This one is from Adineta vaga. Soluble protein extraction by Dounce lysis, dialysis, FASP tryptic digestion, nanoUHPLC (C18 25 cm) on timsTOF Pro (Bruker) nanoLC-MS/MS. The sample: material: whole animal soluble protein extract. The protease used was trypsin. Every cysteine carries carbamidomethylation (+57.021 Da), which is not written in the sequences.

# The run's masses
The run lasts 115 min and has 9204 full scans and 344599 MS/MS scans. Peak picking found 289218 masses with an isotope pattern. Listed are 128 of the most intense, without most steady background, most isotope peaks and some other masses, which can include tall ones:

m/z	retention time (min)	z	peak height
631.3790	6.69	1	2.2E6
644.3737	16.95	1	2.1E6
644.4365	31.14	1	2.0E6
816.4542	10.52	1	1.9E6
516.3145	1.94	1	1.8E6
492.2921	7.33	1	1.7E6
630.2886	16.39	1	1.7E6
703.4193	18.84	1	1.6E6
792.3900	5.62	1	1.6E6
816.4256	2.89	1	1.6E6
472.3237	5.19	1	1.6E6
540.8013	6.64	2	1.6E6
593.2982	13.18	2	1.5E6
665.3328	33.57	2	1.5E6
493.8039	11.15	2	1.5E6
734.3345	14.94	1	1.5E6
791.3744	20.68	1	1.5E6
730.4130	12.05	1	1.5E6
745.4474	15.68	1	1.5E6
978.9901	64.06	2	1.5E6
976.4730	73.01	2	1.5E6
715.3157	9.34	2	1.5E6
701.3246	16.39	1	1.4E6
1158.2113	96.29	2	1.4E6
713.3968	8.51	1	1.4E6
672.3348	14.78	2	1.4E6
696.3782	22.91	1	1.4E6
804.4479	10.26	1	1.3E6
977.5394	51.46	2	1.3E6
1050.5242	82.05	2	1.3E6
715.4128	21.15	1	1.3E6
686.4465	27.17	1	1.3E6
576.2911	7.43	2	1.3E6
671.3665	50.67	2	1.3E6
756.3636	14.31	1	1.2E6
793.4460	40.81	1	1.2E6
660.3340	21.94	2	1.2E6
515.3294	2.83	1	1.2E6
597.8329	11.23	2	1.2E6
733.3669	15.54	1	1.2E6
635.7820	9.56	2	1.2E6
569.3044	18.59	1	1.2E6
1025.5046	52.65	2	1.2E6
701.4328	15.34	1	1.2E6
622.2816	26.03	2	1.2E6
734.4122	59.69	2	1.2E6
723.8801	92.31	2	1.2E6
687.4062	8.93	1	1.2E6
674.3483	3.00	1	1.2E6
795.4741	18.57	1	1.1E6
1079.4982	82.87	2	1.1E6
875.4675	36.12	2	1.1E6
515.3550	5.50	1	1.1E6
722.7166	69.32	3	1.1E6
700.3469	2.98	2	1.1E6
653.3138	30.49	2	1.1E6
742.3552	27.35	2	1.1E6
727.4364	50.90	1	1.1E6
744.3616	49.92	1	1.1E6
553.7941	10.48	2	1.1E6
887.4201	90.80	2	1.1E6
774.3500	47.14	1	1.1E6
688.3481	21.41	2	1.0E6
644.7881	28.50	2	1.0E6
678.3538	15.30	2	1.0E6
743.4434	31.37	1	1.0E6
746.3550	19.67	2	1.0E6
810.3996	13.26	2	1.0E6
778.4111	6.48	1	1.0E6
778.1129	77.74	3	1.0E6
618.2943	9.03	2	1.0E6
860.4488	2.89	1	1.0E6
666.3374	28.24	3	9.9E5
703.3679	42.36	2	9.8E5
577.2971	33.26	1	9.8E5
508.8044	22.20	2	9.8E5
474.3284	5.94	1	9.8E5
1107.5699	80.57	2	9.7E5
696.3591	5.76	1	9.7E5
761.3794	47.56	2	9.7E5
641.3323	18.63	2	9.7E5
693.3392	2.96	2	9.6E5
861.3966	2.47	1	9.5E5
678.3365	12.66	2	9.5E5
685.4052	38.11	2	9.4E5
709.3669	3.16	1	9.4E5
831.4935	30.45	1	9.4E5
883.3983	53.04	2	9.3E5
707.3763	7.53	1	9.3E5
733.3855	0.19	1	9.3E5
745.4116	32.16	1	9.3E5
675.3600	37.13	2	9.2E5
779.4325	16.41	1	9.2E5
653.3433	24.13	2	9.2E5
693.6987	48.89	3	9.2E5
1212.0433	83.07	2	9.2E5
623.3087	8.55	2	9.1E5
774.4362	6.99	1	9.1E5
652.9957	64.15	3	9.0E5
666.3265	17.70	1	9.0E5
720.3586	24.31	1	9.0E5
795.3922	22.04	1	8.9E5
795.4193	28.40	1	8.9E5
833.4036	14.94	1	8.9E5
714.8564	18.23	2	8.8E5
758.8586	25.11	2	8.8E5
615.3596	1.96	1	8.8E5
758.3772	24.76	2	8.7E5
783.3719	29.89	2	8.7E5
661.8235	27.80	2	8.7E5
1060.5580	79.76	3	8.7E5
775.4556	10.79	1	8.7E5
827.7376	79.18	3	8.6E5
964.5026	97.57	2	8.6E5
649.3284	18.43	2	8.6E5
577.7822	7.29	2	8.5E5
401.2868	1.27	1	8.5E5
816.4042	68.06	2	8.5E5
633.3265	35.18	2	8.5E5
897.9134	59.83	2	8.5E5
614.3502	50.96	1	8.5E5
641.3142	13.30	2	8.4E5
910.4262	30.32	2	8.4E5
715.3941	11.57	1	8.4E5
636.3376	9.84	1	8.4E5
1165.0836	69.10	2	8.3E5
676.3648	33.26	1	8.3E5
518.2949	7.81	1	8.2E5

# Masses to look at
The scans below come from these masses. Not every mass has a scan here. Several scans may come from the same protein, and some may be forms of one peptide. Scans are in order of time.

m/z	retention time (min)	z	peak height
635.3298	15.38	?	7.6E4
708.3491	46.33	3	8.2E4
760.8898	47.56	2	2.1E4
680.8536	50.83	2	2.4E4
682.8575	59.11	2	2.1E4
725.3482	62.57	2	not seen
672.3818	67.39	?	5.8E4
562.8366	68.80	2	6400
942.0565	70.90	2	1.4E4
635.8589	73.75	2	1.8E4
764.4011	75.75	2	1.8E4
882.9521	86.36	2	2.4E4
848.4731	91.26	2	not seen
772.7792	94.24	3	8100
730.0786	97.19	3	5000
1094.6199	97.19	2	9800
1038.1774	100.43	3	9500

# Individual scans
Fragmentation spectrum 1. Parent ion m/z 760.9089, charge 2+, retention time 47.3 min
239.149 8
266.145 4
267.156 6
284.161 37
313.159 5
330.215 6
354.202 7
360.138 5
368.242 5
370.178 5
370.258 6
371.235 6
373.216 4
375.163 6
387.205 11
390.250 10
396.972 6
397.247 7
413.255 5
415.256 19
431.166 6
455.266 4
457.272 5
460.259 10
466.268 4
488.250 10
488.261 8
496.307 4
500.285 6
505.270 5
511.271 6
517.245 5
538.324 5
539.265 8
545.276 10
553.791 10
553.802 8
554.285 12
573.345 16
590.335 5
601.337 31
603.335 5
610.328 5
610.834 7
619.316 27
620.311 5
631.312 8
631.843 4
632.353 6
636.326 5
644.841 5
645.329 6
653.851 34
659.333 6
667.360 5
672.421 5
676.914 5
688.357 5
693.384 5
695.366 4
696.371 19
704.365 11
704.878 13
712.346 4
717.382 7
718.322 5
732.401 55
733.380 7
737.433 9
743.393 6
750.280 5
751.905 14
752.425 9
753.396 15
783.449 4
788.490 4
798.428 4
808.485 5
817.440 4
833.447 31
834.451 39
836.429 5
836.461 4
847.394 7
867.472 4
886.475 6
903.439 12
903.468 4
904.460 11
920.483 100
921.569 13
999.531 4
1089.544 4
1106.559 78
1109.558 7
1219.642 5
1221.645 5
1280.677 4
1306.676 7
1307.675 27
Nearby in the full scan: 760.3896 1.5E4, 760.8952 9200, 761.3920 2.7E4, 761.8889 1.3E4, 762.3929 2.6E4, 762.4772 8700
Interpretation: LTSLWSTLNDSKR (confident)
Protein: TOG domain-containing protein (XAT740_LOCUS32295, A0A815IIE7, Adineta ricciae)
Matched peaks:
mz,ion
390.250,y3 +SKR
505.270,y4 +D
619.316,y5 +N
732.401,y6 +L
833.447,y7 +T
920.483,y8 +S
1106.559,y9 +W
553.791,y9++
1219.642,y10 +L
610.328,y10++
1306.676,y11 +S
653.851,y11++
704.365,y12++ +T
415.256,b4
601.337,b5 +W
373.216,y3-NH3
488.250,y4-NH3
1089.544,y9-NH3
545.276,y9-NH3++
644.841,y11-H2O++
645.329,y11-NH3++
695.366,y12-H2O++
284.161,b3-H2O
397.247,b4-H2O
751.905,p-H2O++
387.205,internal SLW
610.834,y10++ iso1

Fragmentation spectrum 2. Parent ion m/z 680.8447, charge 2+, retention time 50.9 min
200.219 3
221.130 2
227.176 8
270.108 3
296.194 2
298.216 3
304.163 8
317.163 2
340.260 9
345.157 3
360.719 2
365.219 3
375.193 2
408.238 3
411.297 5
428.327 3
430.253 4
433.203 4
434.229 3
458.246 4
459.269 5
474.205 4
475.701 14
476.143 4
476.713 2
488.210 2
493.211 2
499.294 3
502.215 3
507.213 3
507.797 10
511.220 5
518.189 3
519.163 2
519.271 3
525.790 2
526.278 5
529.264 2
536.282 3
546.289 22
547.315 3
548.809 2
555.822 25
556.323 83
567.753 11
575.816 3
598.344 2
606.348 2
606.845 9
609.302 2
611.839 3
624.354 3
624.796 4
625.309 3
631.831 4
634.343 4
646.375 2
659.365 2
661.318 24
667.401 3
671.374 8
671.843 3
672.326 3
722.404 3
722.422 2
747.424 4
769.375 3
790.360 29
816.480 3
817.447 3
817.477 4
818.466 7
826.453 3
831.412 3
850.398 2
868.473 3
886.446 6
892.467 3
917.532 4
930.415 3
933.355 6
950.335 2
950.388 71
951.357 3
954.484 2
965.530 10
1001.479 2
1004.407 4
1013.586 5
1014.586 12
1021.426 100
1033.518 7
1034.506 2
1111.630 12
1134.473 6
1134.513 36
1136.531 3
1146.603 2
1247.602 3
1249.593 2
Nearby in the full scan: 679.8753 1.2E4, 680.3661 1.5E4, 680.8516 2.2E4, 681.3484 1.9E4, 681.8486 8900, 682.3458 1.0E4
Interpretation: LLIACEDLEER (confident)
Protein: a variant or close relative of TOG domain-containing protein (XAT740_LOCUS32295, A0A815IIE7, Adineta ricciae)
Matched peaks:
mz,ion
304.163,y2 +ER
433.203,y3 +E
546.289,y4 +L
661.318,y5 +D
790.360,y6 +E
950.388,y7 +C
475.701,y7++
1021.426,y8 +A
511.220,y8++
1134.513,y9 +I
567.753,y9++
1247.602,y10 +L
227.176,b2 +LL
340.260,b3 +I
411.297,b4 +A
529.264,y4-NH3
933.355,y7-NH3
1004.407,y8-NH3
502.215,y8-H2O++
671.843,p-H2O++
672.326,p-NH3++
298.216,internal LIA
345.157,internal IAC
458.246,internal LIAC
474.205,internal IACE
476.143,internal ACED

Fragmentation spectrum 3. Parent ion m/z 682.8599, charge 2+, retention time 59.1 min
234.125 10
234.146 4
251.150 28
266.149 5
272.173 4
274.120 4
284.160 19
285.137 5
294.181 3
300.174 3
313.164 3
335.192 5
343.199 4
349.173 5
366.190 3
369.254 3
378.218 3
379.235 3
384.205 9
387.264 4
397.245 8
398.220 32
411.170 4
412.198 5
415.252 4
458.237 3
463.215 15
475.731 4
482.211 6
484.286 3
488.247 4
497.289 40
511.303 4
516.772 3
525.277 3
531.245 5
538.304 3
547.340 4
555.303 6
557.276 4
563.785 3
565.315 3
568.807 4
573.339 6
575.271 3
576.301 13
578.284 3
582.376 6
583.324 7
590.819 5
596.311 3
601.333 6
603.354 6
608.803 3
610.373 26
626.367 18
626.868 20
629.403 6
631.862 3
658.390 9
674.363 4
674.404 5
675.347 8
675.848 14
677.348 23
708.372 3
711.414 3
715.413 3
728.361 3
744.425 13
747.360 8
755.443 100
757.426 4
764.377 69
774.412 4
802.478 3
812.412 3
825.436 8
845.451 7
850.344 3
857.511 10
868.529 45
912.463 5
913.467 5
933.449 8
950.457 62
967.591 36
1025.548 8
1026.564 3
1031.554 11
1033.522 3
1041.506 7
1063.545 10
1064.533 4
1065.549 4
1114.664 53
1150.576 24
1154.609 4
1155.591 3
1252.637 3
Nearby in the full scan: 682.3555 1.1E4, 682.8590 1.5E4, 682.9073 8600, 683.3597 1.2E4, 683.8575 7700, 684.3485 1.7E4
Relative to scan 1, this peptide measures about 156.10 Da lighter. The peaks in common include scan 1's b4 and b5. Shifted by that mass: that scan's y3 to 234.146 (y2 here), y4 to 349.173 (y3 here), y5 to 463.215 (y4 here), y6 to 576.301 (y5 here), y7 to 677.348 (y6 here).
Interpretation: LTSLWSTLNDSK (confident)
Protein: TOG domain-containing protein (XAT740_LOCUS32295, A0A815IIE7, Adineta ricciae)
Matched peaks:
mz,ion
234.146,y2 +SK
349.173,y3 +D
463.215,y4 +N
576.301,y5 +L
677.348,y6 +T
764.377,y7 +S
950.457,y8 +W
475.731,y8++
1063.545,y9 +L
1150.576,y10 +S
415.252,b4
601.333,b5 +W
747.360,y7-NH3
284.160,b3-H2O
397.245,b4-H2O
583.324,b5-H2O
387.264,a4
573.339,a5
488.247,internal TSLW
Another precursor seems to contribute: IHFVIPTTIAPR, 2+, precursor 682.91. Ions: b2 251.150, y2 272.173, b3 398.220, b4 497.289, b5 610.373, y6 658.390, y7 755.443, y8 868.529, y9 967.591, y10 1114.664

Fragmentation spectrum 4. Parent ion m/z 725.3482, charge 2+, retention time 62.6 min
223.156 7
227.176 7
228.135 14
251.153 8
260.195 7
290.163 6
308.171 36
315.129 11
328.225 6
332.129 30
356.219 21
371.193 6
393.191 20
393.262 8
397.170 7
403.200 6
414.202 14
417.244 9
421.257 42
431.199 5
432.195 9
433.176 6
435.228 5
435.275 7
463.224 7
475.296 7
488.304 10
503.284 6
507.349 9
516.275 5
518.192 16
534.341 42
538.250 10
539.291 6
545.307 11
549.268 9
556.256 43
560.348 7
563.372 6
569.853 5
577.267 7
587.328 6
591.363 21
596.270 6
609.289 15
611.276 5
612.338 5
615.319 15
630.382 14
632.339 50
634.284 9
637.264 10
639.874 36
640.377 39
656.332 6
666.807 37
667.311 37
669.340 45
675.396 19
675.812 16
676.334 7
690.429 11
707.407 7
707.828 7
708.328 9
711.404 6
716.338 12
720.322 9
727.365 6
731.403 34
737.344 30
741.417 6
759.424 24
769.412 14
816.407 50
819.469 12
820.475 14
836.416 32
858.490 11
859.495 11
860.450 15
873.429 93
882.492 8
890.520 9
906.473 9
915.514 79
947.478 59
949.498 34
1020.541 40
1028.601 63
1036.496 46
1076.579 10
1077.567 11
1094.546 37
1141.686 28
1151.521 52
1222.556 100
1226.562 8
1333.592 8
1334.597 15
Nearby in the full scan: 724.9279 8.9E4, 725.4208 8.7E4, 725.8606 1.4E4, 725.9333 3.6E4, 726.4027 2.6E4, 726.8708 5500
Interpretation: VQADYGFLYMSR (confident)
Protein: TOG domain-containing protein (XAT740_LOCUS32295, A0A815IIE7, Adineta ricciae)
Matched peaks:
mz,ion
393.191,y3 +MSR
556.256,y4 +Y
669.340,y5 +L
816.407,y6 +F
873.429,y7 +G
1036.496,y8 +Y
1151.521,y9 +D
1222.556,y10 +A
675.812,y11++ +Q
228.135,b2 +VQ
414.202,b4 +AD
577.267,b5 +Y
634.284,b6 +G
538.250,y4-H2O
1333.592,y11-NH3
666.807,y11-H2O++
397.170,b4-NH3
549.268,a5
716.338,p-H2O++
315.129,internal QAD
667.311,y11-H2O++ iso1
Another precursor seems to contribute: VAHLLGVEAADLLK, 2+, precursor 724.93. Ions: y2 260.195, b3 308.171, b4 421.257, b5 534.341, b6 591.363, y6 630.382, b7 690.429, y7 759.424, b8 819.469, y8 858.490, y9 915.514, y10 1028.601, b11 1076.579, y11 1141.686

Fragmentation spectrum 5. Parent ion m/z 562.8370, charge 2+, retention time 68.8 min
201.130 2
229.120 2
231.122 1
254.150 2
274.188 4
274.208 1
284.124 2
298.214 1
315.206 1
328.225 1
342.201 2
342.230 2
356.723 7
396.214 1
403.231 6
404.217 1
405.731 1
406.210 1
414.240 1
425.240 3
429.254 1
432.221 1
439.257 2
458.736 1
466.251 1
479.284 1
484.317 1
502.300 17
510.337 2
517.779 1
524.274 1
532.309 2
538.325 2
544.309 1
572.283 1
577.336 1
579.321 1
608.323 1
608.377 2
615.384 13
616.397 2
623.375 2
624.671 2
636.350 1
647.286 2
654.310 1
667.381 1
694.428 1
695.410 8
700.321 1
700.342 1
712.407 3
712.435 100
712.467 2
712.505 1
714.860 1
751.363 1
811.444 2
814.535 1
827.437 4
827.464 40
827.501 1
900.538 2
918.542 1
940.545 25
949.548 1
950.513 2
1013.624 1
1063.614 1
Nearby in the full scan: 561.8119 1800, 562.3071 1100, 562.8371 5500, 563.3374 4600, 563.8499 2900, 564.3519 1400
Interpretation: ALLDPLVEVR (confident)
Protein: a variant or close relative of TOG domain-containing protein (XAT740_LOCUS32295, A0A815IIE7, Adineta ricciae)
Matched peaks:
mz,ion
274.188,y2 +VR
403.231,y3 +E
502.300,y4 +V
615.384,y5 +L
712.435,y6 +P
356.723,y6++
827.464,y7 +D
414.240,y7++
940.545,y8 +L
298.214,b3 +ALL
623.375,b6 +DPL
694.428,y6-H2O
695.410,y6-NH3
229.120,internal LD
342.201,internal LLD
425.240,internal DPLV
439.257,internal LLDP
538.325,internal PLVEV

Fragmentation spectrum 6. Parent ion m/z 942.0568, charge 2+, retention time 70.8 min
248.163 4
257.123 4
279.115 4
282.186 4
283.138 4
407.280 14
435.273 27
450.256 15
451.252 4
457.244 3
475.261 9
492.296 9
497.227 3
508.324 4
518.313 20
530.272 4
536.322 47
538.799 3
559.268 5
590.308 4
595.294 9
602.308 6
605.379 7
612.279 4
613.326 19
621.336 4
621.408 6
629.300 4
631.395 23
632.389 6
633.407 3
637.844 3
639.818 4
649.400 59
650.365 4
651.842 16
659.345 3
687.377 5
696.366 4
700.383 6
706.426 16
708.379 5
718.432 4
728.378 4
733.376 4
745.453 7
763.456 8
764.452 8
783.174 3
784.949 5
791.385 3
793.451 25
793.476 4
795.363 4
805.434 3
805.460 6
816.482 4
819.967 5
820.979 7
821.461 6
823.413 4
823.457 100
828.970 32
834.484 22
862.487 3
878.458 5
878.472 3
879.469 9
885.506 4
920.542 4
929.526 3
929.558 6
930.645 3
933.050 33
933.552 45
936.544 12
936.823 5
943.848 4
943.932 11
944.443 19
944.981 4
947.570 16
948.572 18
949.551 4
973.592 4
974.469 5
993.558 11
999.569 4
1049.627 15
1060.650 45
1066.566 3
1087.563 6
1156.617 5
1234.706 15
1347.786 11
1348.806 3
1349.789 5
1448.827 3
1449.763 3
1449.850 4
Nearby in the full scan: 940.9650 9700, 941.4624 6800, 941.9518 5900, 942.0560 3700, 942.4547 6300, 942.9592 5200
Interpretation: ILAHTIGQLIPLYTTTK (confident)
Protein: TOG domain-containing protein (XAT740_LOCUS32295, A0A815IIE7, Adineta ricciae)
Matched peaks:
mz,ion
248.163,y2 +TK
450.256,y4 +TT
613.326,y5 +Y
823.457,y7 +PL
936.544,y8 +I
1049.627,y9 +L
1234.706,y11 +GQ
1347.786,y12 +I
1448.827,y13 +T
793.451,y14++ +H
828.970,y15++ +A
885.506,y16++ +L
435.273,b4
536.322,b5 +T
649.400,b6 +I
706.426,b7 +G
834.484,b8 +Q
947.570,b9 +L
1060.650,b10 +I
805.434,y7-H2O
784.949,y14-NH3++
819.967,y15-H2O++
518.313,b5-H2O
631.395,b6-H2O
816.482,b8-H2O
929.558,b9-H2O
407.280,a4
508.324,a5
621.408,a6
933.050,p-H2O++
933.552,p-NH3++
948.572,b9 iso1

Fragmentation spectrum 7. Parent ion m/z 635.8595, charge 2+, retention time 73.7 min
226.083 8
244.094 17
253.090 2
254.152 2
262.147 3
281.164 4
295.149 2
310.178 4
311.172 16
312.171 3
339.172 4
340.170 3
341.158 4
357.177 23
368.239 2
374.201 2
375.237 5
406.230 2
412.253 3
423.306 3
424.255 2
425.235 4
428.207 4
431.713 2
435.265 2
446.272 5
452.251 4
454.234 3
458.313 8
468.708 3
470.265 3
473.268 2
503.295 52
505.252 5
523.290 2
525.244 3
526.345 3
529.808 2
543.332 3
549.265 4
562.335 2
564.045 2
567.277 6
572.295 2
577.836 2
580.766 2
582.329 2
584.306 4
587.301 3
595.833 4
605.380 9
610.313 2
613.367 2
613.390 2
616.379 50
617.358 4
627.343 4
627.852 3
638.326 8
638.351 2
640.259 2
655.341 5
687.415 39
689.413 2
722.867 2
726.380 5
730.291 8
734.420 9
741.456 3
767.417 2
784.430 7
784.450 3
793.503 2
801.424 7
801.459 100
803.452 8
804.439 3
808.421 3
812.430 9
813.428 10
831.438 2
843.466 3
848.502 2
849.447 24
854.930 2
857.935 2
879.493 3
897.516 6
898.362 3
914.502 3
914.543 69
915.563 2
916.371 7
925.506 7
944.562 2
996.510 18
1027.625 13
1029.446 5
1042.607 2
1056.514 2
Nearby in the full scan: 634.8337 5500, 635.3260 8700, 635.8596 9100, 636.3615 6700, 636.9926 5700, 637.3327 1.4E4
Interpretation: no reliable match

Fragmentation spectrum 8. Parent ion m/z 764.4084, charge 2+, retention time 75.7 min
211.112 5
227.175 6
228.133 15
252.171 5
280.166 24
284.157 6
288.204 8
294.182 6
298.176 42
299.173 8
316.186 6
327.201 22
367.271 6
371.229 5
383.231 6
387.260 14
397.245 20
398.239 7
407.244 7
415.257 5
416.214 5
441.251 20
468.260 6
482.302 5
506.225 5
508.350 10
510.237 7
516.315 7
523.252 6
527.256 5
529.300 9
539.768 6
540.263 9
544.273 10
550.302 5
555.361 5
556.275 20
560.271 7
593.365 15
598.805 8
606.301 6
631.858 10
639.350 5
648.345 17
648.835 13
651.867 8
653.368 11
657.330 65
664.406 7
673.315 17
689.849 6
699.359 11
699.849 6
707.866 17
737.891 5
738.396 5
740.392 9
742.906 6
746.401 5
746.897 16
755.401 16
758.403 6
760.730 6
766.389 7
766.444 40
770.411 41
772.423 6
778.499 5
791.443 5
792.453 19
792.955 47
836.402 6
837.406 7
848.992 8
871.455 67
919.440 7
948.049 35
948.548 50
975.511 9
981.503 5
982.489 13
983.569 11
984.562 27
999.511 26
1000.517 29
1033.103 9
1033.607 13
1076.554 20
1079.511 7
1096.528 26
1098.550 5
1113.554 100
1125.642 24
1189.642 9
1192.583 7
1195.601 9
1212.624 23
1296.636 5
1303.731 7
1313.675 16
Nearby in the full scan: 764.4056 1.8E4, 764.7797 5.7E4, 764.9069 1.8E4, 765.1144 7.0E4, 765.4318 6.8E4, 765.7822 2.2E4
Interpretation: LTTVNQTLTDFFK (confident)
Protein: TOG domain-containing protein (XAT740_LOCUS32295, A0A815IIE7, Adineta ricciae)
Matched peaks:
mz,ion
294.182,y2 +FK
441.251,y3 +F
556.275,y4 +D
657.330,y5 +T
770.411,y6 +L
871.455,y7 +T
999.511,y8 +Q
1113.554,y9 +N
1212.624,y10 +V
1313.675,y11 +T
707.866,y12++ +T
316.186,b3 +LTT
415.257,b4 +V
529.300,b5 +N
758.403,b7 +QT
981.503,y8-H2O
982.489,y8-NH3
1096.528,y9-NH3
1195.601,y10-NH3
1296.636,y11-NH3
648.345,y11-H2O++
648.835,y11-NH3++
699.359,y12-NH3++
298.176,b3-H2O
397.245,b4-H2O
639.350,b6-H2O
740.392,b7-H2O
387.260,a4
755.401,p-H2O++
416.214,internal TTVN
1000.517,y8 iso1

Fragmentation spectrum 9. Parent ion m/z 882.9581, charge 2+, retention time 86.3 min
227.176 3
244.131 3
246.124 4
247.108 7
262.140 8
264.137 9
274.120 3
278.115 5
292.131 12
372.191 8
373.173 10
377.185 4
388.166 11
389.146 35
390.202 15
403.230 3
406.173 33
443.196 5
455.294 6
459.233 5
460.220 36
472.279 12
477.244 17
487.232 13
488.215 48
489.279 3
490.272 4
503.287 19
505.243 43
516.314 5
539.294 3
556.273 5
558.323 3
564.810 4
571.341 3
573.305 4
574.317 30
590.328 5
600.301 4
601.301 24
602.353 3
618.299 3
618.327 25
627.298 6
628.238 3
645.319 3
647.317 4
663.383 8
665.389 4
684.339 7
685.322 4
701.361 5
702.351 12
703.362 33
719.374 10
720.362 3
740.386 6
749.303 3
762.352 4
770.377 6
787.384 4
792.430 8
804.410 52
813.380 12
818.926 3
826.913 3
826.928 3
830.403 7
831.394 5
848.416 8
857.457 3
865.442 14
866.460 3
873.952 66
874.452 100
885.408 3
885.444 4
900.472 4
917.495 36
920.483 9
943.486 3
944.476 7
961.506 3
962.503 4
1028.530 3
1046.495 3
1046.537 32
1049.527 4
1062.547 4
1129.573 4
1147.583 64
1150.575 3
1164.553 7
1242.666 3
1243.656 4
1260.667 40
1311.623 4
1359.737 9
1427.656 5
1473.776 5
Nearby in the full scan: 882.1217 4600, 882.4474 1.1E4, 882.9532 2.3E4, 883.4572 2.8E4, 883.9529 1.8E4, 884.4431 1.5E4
Interpretation: QYNVLTELTEAIQDK (confident)
Protein: a variant or close relative of TOG domain-containing protein (XAT740_LOCUS32295, A0A815IIE7, Adineta ricciae)
Matched peaks:
mz,ion
262.140,y2 +DK
390.202,y3 +Q
503.287,y4 +I
574.317,y5 +A
703.362,y6 +E
804.410,y7 +T
917.495,y8 +L
1046.537,y9 +E
1147.583,y10 +T
1260.667,y11 +L
1359.737,y12 +V
1473.776,y13 +N
818.926,y14++ +Y
292.131,b2 +QY
406.173,b3 +N
505.243,b4 +V
618.327,b5 +L
719.374,b6 +T
848.416,b7 +E
961.506,b8 +L
1062.547,b9 +T
244.131,y2-H2O
372.191,y3-H2O
373.173,y3-NH3
787.384,y7-NH3
900.472,y8-NH3
1028.530,y9-H2O
1129.573,y10-H2O
1242.666,y11-H2O
274.120,b2-H2O
388.166,b3-H2O
389.146,b3-NH3
487.232,b4-H2O
488.215,b4-NH3
601.301,b5-NH3
701.361,b6-H2O
702.351,b6-NH3
830.403,b7-H2O
831.394,b7-NH3
943.486,b8-H2O
944.476,b8-NH3
264.137,a2
477.244,a4
590.328,a5
873.952,p-H2O++
278.115,internal YN
377.185,internal YNV
874.452,p-H2O++ iso1

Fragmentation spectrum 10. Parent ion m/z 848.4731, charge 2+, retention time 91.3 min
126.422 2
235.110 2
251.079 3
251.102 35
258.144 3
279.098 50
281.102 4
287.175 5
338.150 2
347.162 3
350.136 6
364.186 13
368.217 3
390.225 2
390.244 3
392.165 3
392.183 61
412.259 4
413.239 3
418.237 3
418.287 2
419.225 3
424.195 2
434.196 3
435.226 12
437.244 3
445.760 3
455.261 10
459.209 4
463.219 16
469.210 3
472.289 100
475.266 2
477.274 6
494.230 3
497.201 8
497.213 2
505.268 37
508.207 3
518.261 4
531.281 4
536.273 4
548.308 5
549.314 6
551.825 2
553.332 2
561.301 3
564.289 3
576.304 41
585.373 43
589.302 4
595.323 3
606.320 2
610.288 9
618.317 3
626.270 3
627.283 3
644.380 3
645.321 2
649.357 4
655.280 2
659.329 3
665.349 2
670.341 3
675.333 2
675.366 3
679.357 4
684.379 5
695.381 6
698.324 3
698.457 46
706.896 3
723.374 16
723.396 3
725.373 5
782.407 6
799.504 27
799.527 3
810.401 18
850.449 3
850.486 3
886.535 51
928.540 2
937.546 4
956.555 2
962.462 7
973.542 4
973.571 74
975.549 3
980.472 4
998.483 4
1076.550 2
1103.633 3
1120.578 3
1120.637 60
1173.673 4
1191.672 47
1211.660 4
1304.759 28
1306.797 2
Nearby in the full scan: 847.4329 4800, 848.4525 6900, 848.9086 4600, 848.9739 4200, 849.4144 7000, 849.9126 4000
Interpretation: DYIIAFSSTIIPTVR (confident)
Protein: a variant or close relative of TOG domain-containing protein (XAT740_LOCUS32295, A0A815IIE7, Adineta ricciae)
Matched peaks:
mz,ion
472.289,y4
585.373,y5 +I
698.457,y6 +I
799.504,y7 +T
886.535,y8 +S
973.571,y9 +S
1120.637,y10 +F
1191.672,y11 +A
1304.759,y12 +I
279.098,b2 +DY
392.183,b3 +I
505.268,b4 +I
576.304,b5 +A
723.374,b6 +F
810.401,b7 +S
998.483,b9 +ST
455.261,y4-NH3
1173.673,y11-H2O
980.472,b9-H2O
251.102,a2
364.186,a3
477.274,a4
548.308,a5
695.381,a6
782.407,a7
235.110,internal FS

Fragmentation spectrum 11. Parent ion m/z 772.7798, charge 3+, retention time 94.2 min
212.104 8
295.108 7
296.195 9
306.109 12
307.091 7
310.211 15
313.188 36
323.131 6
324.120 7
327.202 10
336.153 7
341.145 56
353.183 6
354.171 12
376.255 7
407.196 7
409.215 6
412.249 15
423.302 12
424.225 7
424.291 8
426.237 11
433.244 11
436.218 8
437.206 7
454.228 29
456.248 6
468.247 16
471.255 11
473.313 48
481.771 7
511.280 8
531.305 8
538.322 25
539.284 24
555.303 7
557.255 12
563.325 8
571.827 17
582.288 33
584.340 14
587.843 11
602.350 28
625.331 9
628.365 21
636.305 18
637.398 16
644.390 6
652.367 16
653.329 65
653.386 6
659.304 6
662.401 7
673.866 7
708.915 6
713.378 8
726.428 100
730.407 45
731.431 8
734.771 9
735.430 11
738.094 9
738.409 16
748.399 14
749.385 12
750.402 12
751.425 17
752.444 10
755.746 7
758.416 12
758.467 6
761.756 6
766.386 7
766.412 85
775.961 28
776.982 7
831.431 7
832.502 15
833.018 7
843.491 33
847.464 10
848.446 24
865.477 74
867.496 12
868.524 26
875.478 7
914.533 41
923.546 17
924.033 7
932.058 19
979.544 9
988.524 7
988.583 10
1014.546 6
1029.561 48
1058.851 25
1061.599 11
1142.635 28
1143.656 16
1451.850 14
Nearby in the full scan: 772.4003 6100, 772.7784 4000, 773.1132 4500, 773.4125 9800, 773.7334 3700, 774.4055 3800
Interpretation: NPEIQAIVPVLLDALQEPTKK (confident)
Protein: a variant or close relative of TOG domain-containing protein (XAT740_LOCUS32295, A0A815IIE7, Adineta ricciae)
Matched peaks:
mz,ion
376.255,y3 +TKK
473.313,y4 +P
602.350,y5 +E
730.407,y6 +Q
843.491,y7 +L
914.533,y8 +A
1029.561,y9 +D
1142.635,y10 +L
571.827,y10++
628.365,y11++ +L
1451.850,y13 +PV
726.428,y13++
775.961,y14++ +V
832.502,y15++ +I
932.058,y17++ +QA
988.583,y18++ +I
212.104,b2 +NP
341.145,b3 +E
454.228,b4 +I
582.288,b5 +Q
653.329,b6 +A
766.412,b7 +I
865.477,b8 +V
1061.599,b10 +PV
584.340,y5-H2O
713.378,y6-NH3
923.546,y17-NH3++
323.131,b3-H2O
324.120,b3-NH3
436.218,b4-H2O
437.206,b4-NH3
636.305,b6-NH3
748.399,b7-H2O
749.385,b7-NH3
847.464,b8-H2O
848.446,b8-NH3
426.237,a4
625.331,a6
296.195,internal VPV
310.211,internal IVP
313.188,internal IQA
327.202,internal PTK
456.248,internal EPTK
468.247,internal PEIQ
538.322,internal PVLLD
539.284,internal PEIQA
652.367,internal PEIQAI

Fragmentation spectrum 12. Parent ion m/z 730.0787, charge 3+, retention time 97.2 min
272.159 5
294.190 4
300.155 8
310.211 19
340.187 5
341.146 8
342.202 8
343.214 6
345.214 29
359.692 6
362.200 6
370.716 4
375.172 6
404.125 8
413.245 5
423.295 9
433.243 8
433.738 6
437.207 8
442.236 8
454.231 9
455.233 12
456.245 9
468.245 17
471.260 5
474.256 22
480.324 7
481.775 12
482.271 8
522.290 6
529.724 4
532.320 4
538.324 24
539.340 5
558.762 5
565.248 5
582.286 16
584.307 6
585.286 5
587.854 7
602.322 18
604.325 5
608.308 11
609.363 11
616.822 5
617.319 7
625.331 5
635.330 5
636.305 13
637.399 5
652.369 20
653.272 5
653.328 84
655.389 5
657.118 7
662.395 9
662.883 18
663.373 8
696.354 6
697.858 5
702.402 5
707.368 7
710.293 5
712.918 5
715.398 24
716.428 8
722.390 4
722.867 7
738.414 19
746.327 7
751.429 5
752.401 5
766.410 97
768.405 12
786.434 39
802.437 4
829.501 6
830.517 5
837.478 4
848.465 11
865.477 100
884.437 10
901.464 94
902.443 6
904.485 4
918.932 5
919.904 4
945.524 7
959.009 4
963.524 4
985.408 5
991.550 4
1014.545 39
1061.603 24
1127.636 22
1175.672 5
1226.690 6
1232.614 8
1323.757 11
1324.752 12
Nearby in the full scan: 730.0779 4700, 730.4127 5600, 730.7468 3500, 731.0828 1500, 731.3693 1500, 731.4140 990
Relative to scan 11, this peptide measures about 128.10 Da lighter. Recurring here: that scan's b3, b4, b5, b6, b7, b8 and b10. Shifted by that mass: that scan's y4 to 345.214 (y3 here), y5 to 474.256 (y4 here), y7 to 715.398 (y6 here), y8 to 786.434 (y7 here), y9 to 901.464 (y8 here).
Interpretation: NPEIQAIVPVLLDALQEPTK (confident)
Protein: a variant or close relative of TOG domain-containing protein (XAT740_LOCUS32295, A0A815IIE7, Adineta ricciae)
Matched peaks:
mz,ion
345.214,y3 +PTK
474.256,y4 +E
602.322,y5 +Q
715.398,y6 +L
786.434,y7 +A
901.464,y8 +D
1014.545,y9 +L
1127.636,y10 +L
1226.690,y11 +V
1323.757,y12 +P
341.146,b3 +NPE
454.231,b4 +I
582.286,b5 +Q
653.328,b6 +A
766.410,b7 +I
865.477,b8 +V
1061.603,b10 +PV
456.245,y4-H2O
584.307,y5-H2O
585.286,y5-NH3
884.437,y8-NH3
442.236,y8-H2O++
437.207,b4-NH3
636.305,b6-NH3
848.465,b8-NH3
625.331,a6
738.414,a7
837.478,a8
300.155,internal LDA
310.211,internal IVP
340.187,internal PEI
342.202,internal LLD
423.295,internal PVLL
468.245,internal PEIQ
538.324,internal PVLLD
609.363,internal PVLLDA
652.369,internal PEIQAI
1324.752,y12 iso1

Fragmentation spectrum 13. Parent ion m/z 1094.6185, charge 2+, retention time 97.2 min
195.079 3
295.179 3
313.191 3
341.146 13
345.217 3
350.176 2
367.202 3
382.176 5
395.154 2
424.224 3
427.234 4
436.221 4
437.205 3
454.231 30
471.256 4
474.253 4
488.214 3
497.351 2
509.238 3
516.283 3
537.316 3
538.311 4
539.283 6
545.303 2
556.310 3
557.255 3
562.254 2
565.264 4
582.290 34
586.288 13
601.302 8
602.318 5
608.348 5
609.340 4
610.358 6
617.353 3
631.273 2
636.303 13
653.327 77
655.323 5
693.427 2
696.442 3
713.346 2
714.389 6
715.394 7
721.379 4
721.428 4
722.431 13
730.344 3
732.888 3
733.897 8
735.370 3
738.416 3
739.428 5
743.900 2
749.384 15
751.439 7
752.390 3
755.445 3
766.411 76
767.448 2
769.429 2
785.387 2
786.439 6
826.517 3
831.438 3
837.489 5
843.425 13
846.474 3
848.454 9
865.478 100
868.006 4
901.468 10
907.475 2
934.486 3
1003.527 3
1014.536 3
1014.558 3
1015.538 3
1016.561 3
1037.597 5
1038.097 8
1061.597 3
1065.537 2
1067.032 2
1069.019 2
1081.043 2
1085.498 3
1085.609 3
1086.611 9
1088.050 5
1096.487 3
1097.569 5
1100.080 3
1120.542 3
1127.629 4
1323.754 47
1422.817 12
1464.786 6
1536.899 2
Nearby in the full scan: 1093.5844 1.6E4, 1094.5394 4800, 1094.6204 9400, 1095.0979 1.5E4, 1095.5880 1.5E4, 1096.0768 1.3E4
Same neutral mass as scan 12, at another charge and at about the same time. The peaks in common include scan 12's y4, y5, y6, y7, y8, y9, y10 and y12.
Interpretation: NPEIQAIVPVLLDALQEPTK (confident)
Protein: a variant or close relative of TOG domain-containing protein (XAT740_LOCUS32295, A0A815IIE7, Adineta ricciae)
Matched peaks:
mz,ion
345.217,y3 +PTK
474.253,y4 +E
602.318,y5 +Q
715.394,y6 +L
786.439,y7 +A
901.468,y8 +D
1014.536,y9 +L
1127.629,y10 +L
1323.754,y12 +PV
1422.817,y13 +V
868.006,y16++ +QAI
1037.597,y19++ +PEI
341.146,b3 +NPE
454.231,b4 +I
582.290,b5 +Q
653.327,b6 +A
766.411,b7 +I
865.478,b8 +V
1061.597,b10 +PV
195.079,b2-NH3
436.221,b4-H2O
437.205,b4-NH3
565.264,b5-NH3
636.303,b6-NH3
749.384,b7-NH3
848.454,b8-NH3
738.416,a7
837.489,a8
1085.609,p-H2O++
539.283,internal PEIQA
1015.538,y9 iso1
1038.097,y19++ iso1

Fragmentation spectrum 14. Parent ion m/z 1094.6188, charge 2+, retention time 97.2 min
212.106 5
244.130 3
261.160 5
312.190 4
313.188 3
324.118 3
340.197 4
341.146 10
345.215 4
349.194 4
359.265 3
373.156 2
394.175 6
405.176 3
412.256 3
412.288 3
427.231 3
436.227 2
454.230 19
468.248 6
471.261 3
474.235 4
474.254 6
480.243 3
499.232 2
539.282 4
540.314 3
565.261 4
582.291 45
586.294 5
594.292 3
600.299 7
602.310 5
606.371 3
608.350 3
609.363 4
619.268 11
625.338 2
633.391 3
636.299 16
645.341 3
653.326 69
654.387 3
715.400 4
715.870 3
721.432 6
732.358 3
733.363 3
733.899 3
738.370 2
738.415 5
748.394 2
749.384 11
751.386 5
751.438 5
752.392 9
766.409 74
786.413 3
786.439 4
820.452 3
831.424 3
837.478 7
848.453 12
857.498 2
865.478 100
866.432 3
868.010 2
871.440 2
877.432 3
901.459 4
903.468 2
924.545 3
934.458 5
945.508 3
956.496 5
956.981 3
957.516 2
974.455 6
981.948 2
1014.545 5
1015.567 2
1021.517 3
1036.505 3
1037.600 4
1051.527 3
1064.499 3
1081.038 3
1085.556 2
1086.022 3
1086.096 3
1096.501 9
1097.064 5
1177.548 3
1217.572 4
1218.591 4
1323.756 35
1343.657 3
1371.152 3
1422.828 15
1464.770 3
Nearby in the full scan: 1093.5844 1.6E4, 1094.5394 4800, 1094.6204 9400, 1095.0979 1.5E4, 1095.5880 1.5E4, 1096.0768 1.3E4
Same precursor as scan 13 and at about the same time. Shared peaks include that scan's y6, y7, y8, y9, y12, y13, y16++ and y19++.
Interpretation: NPEIQAIVPVLLDALQEPTK (confident)
Protein: a variant or close relative of TOG domain-containing protein (XAT740_LOCUS32295, A0A815IIE7, Adineta ricciae)
Matched peaks:
mz,ion
345.215,y3 +PTK
474.254,y4 +E
602.310,y5 +Q
715.400,y6 +L
786.439,y7 +A
901.459,y8 +D
1014.545,y9 +L
1323.756,y12 +PVL
1422.828,y13 +V
868.010,y16++ +QAI
924.545,y17++ +I
1037.600,y19++ +PE
212.106,b2 +NP
341.146,b3 +E
454.230,b4 +I
582.291,b5 +Q
653.326,b6 +A
766.409,b7 +I
865.478,b8 +V
324.118,b3-NH3
436.227,b4-H2O
565.261,b5-NH3
636.299,b6-NH3
748.394,b7-H2O
749.384,b7-NH3
848.453,b8-NH3
945.508,b9-NH3
738.415,a7
1086.096,p-NH3++
313.188,internal IQA
412.256,internal QAIV
468.248,internal PEIQ
539.282,internal PEIQA
609.363,internal PVLLDA

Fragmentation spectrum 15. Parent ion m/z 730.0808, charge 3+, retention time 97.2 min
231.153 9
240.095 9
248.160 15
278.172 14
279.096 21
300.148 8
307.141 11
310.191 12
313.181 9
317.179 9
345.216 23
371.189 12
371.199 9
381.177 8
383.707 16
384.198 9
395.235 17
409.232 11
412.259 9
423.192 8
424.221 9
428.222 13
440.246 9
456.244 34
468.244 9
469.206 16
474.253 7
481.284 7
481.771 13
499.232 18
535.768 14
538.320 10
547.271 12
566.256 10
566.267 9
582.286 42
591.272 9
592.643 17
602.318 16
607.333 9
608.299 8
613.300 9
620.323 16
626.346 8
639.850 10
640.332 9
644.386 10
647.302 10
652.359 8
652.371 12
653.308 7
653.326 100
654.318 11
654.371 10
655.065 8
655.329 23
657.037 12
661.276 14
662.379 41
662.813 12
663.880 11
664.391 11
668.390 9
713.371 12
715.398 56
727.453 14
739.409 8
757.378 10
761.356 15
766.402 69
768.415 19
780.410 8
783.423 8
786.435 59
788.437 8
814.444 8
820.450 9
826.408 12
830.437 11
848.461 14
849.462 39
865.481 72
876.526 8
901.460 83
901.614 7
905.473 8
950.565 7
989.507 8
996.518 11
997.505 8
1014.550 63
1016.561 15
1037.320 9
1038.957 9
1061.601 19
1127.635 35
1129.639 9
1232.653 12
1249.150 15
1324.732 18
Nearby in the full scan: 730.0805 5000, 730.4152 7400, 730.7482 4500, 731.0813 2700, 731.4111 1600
Same neutral mass as scan 13, at another charge and at about the same time. The peaks in common include that scan's y3, y4, y5, y6, y7, y8, y9 and y10.
Interpretation: NPEIQAIVPVLLDALQEPTK (confident)
Protein: a variant or close relative of TOG domain-containing protein (XAT740_LOCUS32295, A0A815IIE7, Adineta ricciae)
Matched peaks:
mz,ion
248.160,y2 +TK
345.216,y3 +P
474.253,y4 +E
602.318,y5 +Q
715.398,y6 +L
786.435,y7 +A
901.460,y8 +D
1014.550,y9 +L
1127.635,y10 +L
662.379,y12++ +PV
582.286,b5
653.326,b6 +A
766.402,b7 +I
865.481,b8 +V
1061.601,b10 +PV
456.244,y4-H2O
768.415,y7-H2O
996.518,y9-H2O
997.505,y9-NH3
848.461,b8-NH3
371.189,internal EIQ
412.259,internal QAIV
468.244,internal PEIQ
538.320,internal PVLLD
652.371,internal PEIQAI

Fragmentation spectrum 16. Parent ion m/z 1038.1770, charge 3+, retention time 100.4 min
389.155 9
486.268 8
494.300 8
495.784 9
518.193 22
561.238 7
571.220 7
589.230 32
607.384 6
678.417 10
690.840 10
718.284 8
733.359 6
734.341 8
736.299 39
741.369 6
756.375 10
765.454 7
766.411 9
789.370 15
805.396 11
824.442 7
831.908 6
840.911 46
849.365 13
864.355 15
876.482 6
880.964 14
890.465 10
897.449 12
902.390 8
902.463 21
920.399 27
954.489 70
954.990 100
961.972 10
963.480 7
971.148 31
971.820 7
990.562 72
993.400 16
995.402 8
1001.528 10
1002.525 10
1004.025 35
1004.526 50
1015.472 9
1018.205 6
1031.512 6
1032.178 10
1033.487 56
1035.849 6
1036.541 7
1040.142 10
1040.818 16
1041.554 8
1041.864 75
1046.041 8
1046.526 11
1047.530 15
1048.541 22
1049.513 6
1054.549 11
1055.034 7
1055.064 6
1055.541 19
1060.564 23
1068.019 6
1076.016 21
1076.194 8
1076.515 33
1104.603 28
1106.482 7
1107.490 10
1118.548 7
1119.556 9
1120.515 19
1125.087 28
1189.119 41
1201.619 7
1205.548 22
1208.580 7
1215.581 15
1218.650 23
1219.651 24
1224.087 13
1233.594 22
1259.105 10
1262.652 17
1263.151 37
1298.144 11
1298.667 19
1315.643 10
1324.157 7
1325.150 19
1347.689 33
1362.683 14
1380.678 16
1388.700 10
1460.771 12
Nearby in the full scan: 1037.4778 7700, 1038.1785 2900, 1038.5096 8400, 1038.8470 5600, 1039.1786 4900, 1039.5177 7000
Interpretation: AMGEEAFQEIVPWLMEHLVLESSPVDR (confident)
Protein: a variant or close relative of TOG domain-containing protein (XAT740_LOCUS32295, A0A815IIE7, Adineta ricciae)
Matched peaks:
mz,ion
486.268,y4
789.370,y7 +ESS
902.463,y8 +L
1001.528,y9 +V
756.375,y13++
954.489,y16++ +PWL
1004.025,y17++ +V
1060.564,y18++ +I
1125.087,y19++ +E
1189.119,y20++ +Q
1262.652,y21++ +F
518.193,b5
589.230,b6 +A
736.299,b7 +F
864.355,b8 +Q
993.400,b9 +E
1106.482,b10 +I
1205.548,b11 +V
897.449,y15-NH3++
571.220,b6-H2O
718.284,b7-H2O
561.238,a6
1032.178,p-H2O+++
954.990,y16++ iso1
1002.525,y9 iso1
1004.526,y17++ iso1
1263.151,y21++ iso1

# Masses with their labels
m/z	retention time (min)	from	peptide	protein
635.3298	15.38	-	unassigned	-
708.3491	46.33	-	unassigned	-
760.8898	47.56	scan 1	LTSLWSTLNDSKR	TOG domain-containing protein (A0A815IIE7)
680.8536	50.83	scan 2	LLIACEDLEER	a variant or close relative of TOG domain-containing protein (A0A815IIE7)
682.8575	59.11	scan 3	LTSLWSTLNDSK	TOG domain-containing protein (A0A815IIE7)
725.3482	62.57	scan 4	VQADYGFLYMSR	TOG domain-containing protein (A0A815IIE7)
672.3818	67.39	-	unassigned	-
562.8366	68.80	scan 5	ALLDPLVEVR	a variant or close relative of TOG domain-containing protein (A0A815IIE7)
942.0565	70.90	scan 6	ILAHTIGQLIPLYTTTK	TOG domain-containing protein (A0A815IIE7)
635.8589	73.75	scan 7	unassigned	-
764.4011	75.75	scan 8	LTTVNQTLTDFFK	TOG domain-containing protein (A0A815IIE7)
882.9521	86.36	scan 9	QYNVLTELTEAIQDK	a variant or close relative of TOG domain-containing protein (A0A815IIE7)
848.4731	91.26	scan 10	DYIIAFSSTIIPTVR	a variant or close relative of TOG domain-containing protein (A0A815IIE7)
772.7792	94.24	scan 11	NPEIQAIVPVLLDALQEPTKK	a variant or close relative of TOG domain-containing protein (A0A815IIE7)
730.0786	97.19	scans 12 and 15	NPEIQAIVPVLLDALQEPTK	a variant or close relative of TOG domain-containing protein (A0A815IIE7)
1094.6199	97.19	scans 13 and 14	NPEIQAIVPVLLDALQEPTK	a variant or close relative of TOG domain-containing protein (A0A815IIE7)
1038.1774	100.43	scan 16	AMGEEAFQEIVPWLMEHLVLESSPVDR	a variant or close relative of TOG domain-containing protein (A0A815IIE7)

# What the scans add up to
- Scans 1, 2, 3, 4, 5, 6, 8, 9, 10, 11, 12, 13, 14, 15 and 16: 12 peptides of TOG domain-containing protein (XAT740_LOCUS32295, A0A815IIE7, Adineta ricciae) or of its close relatives.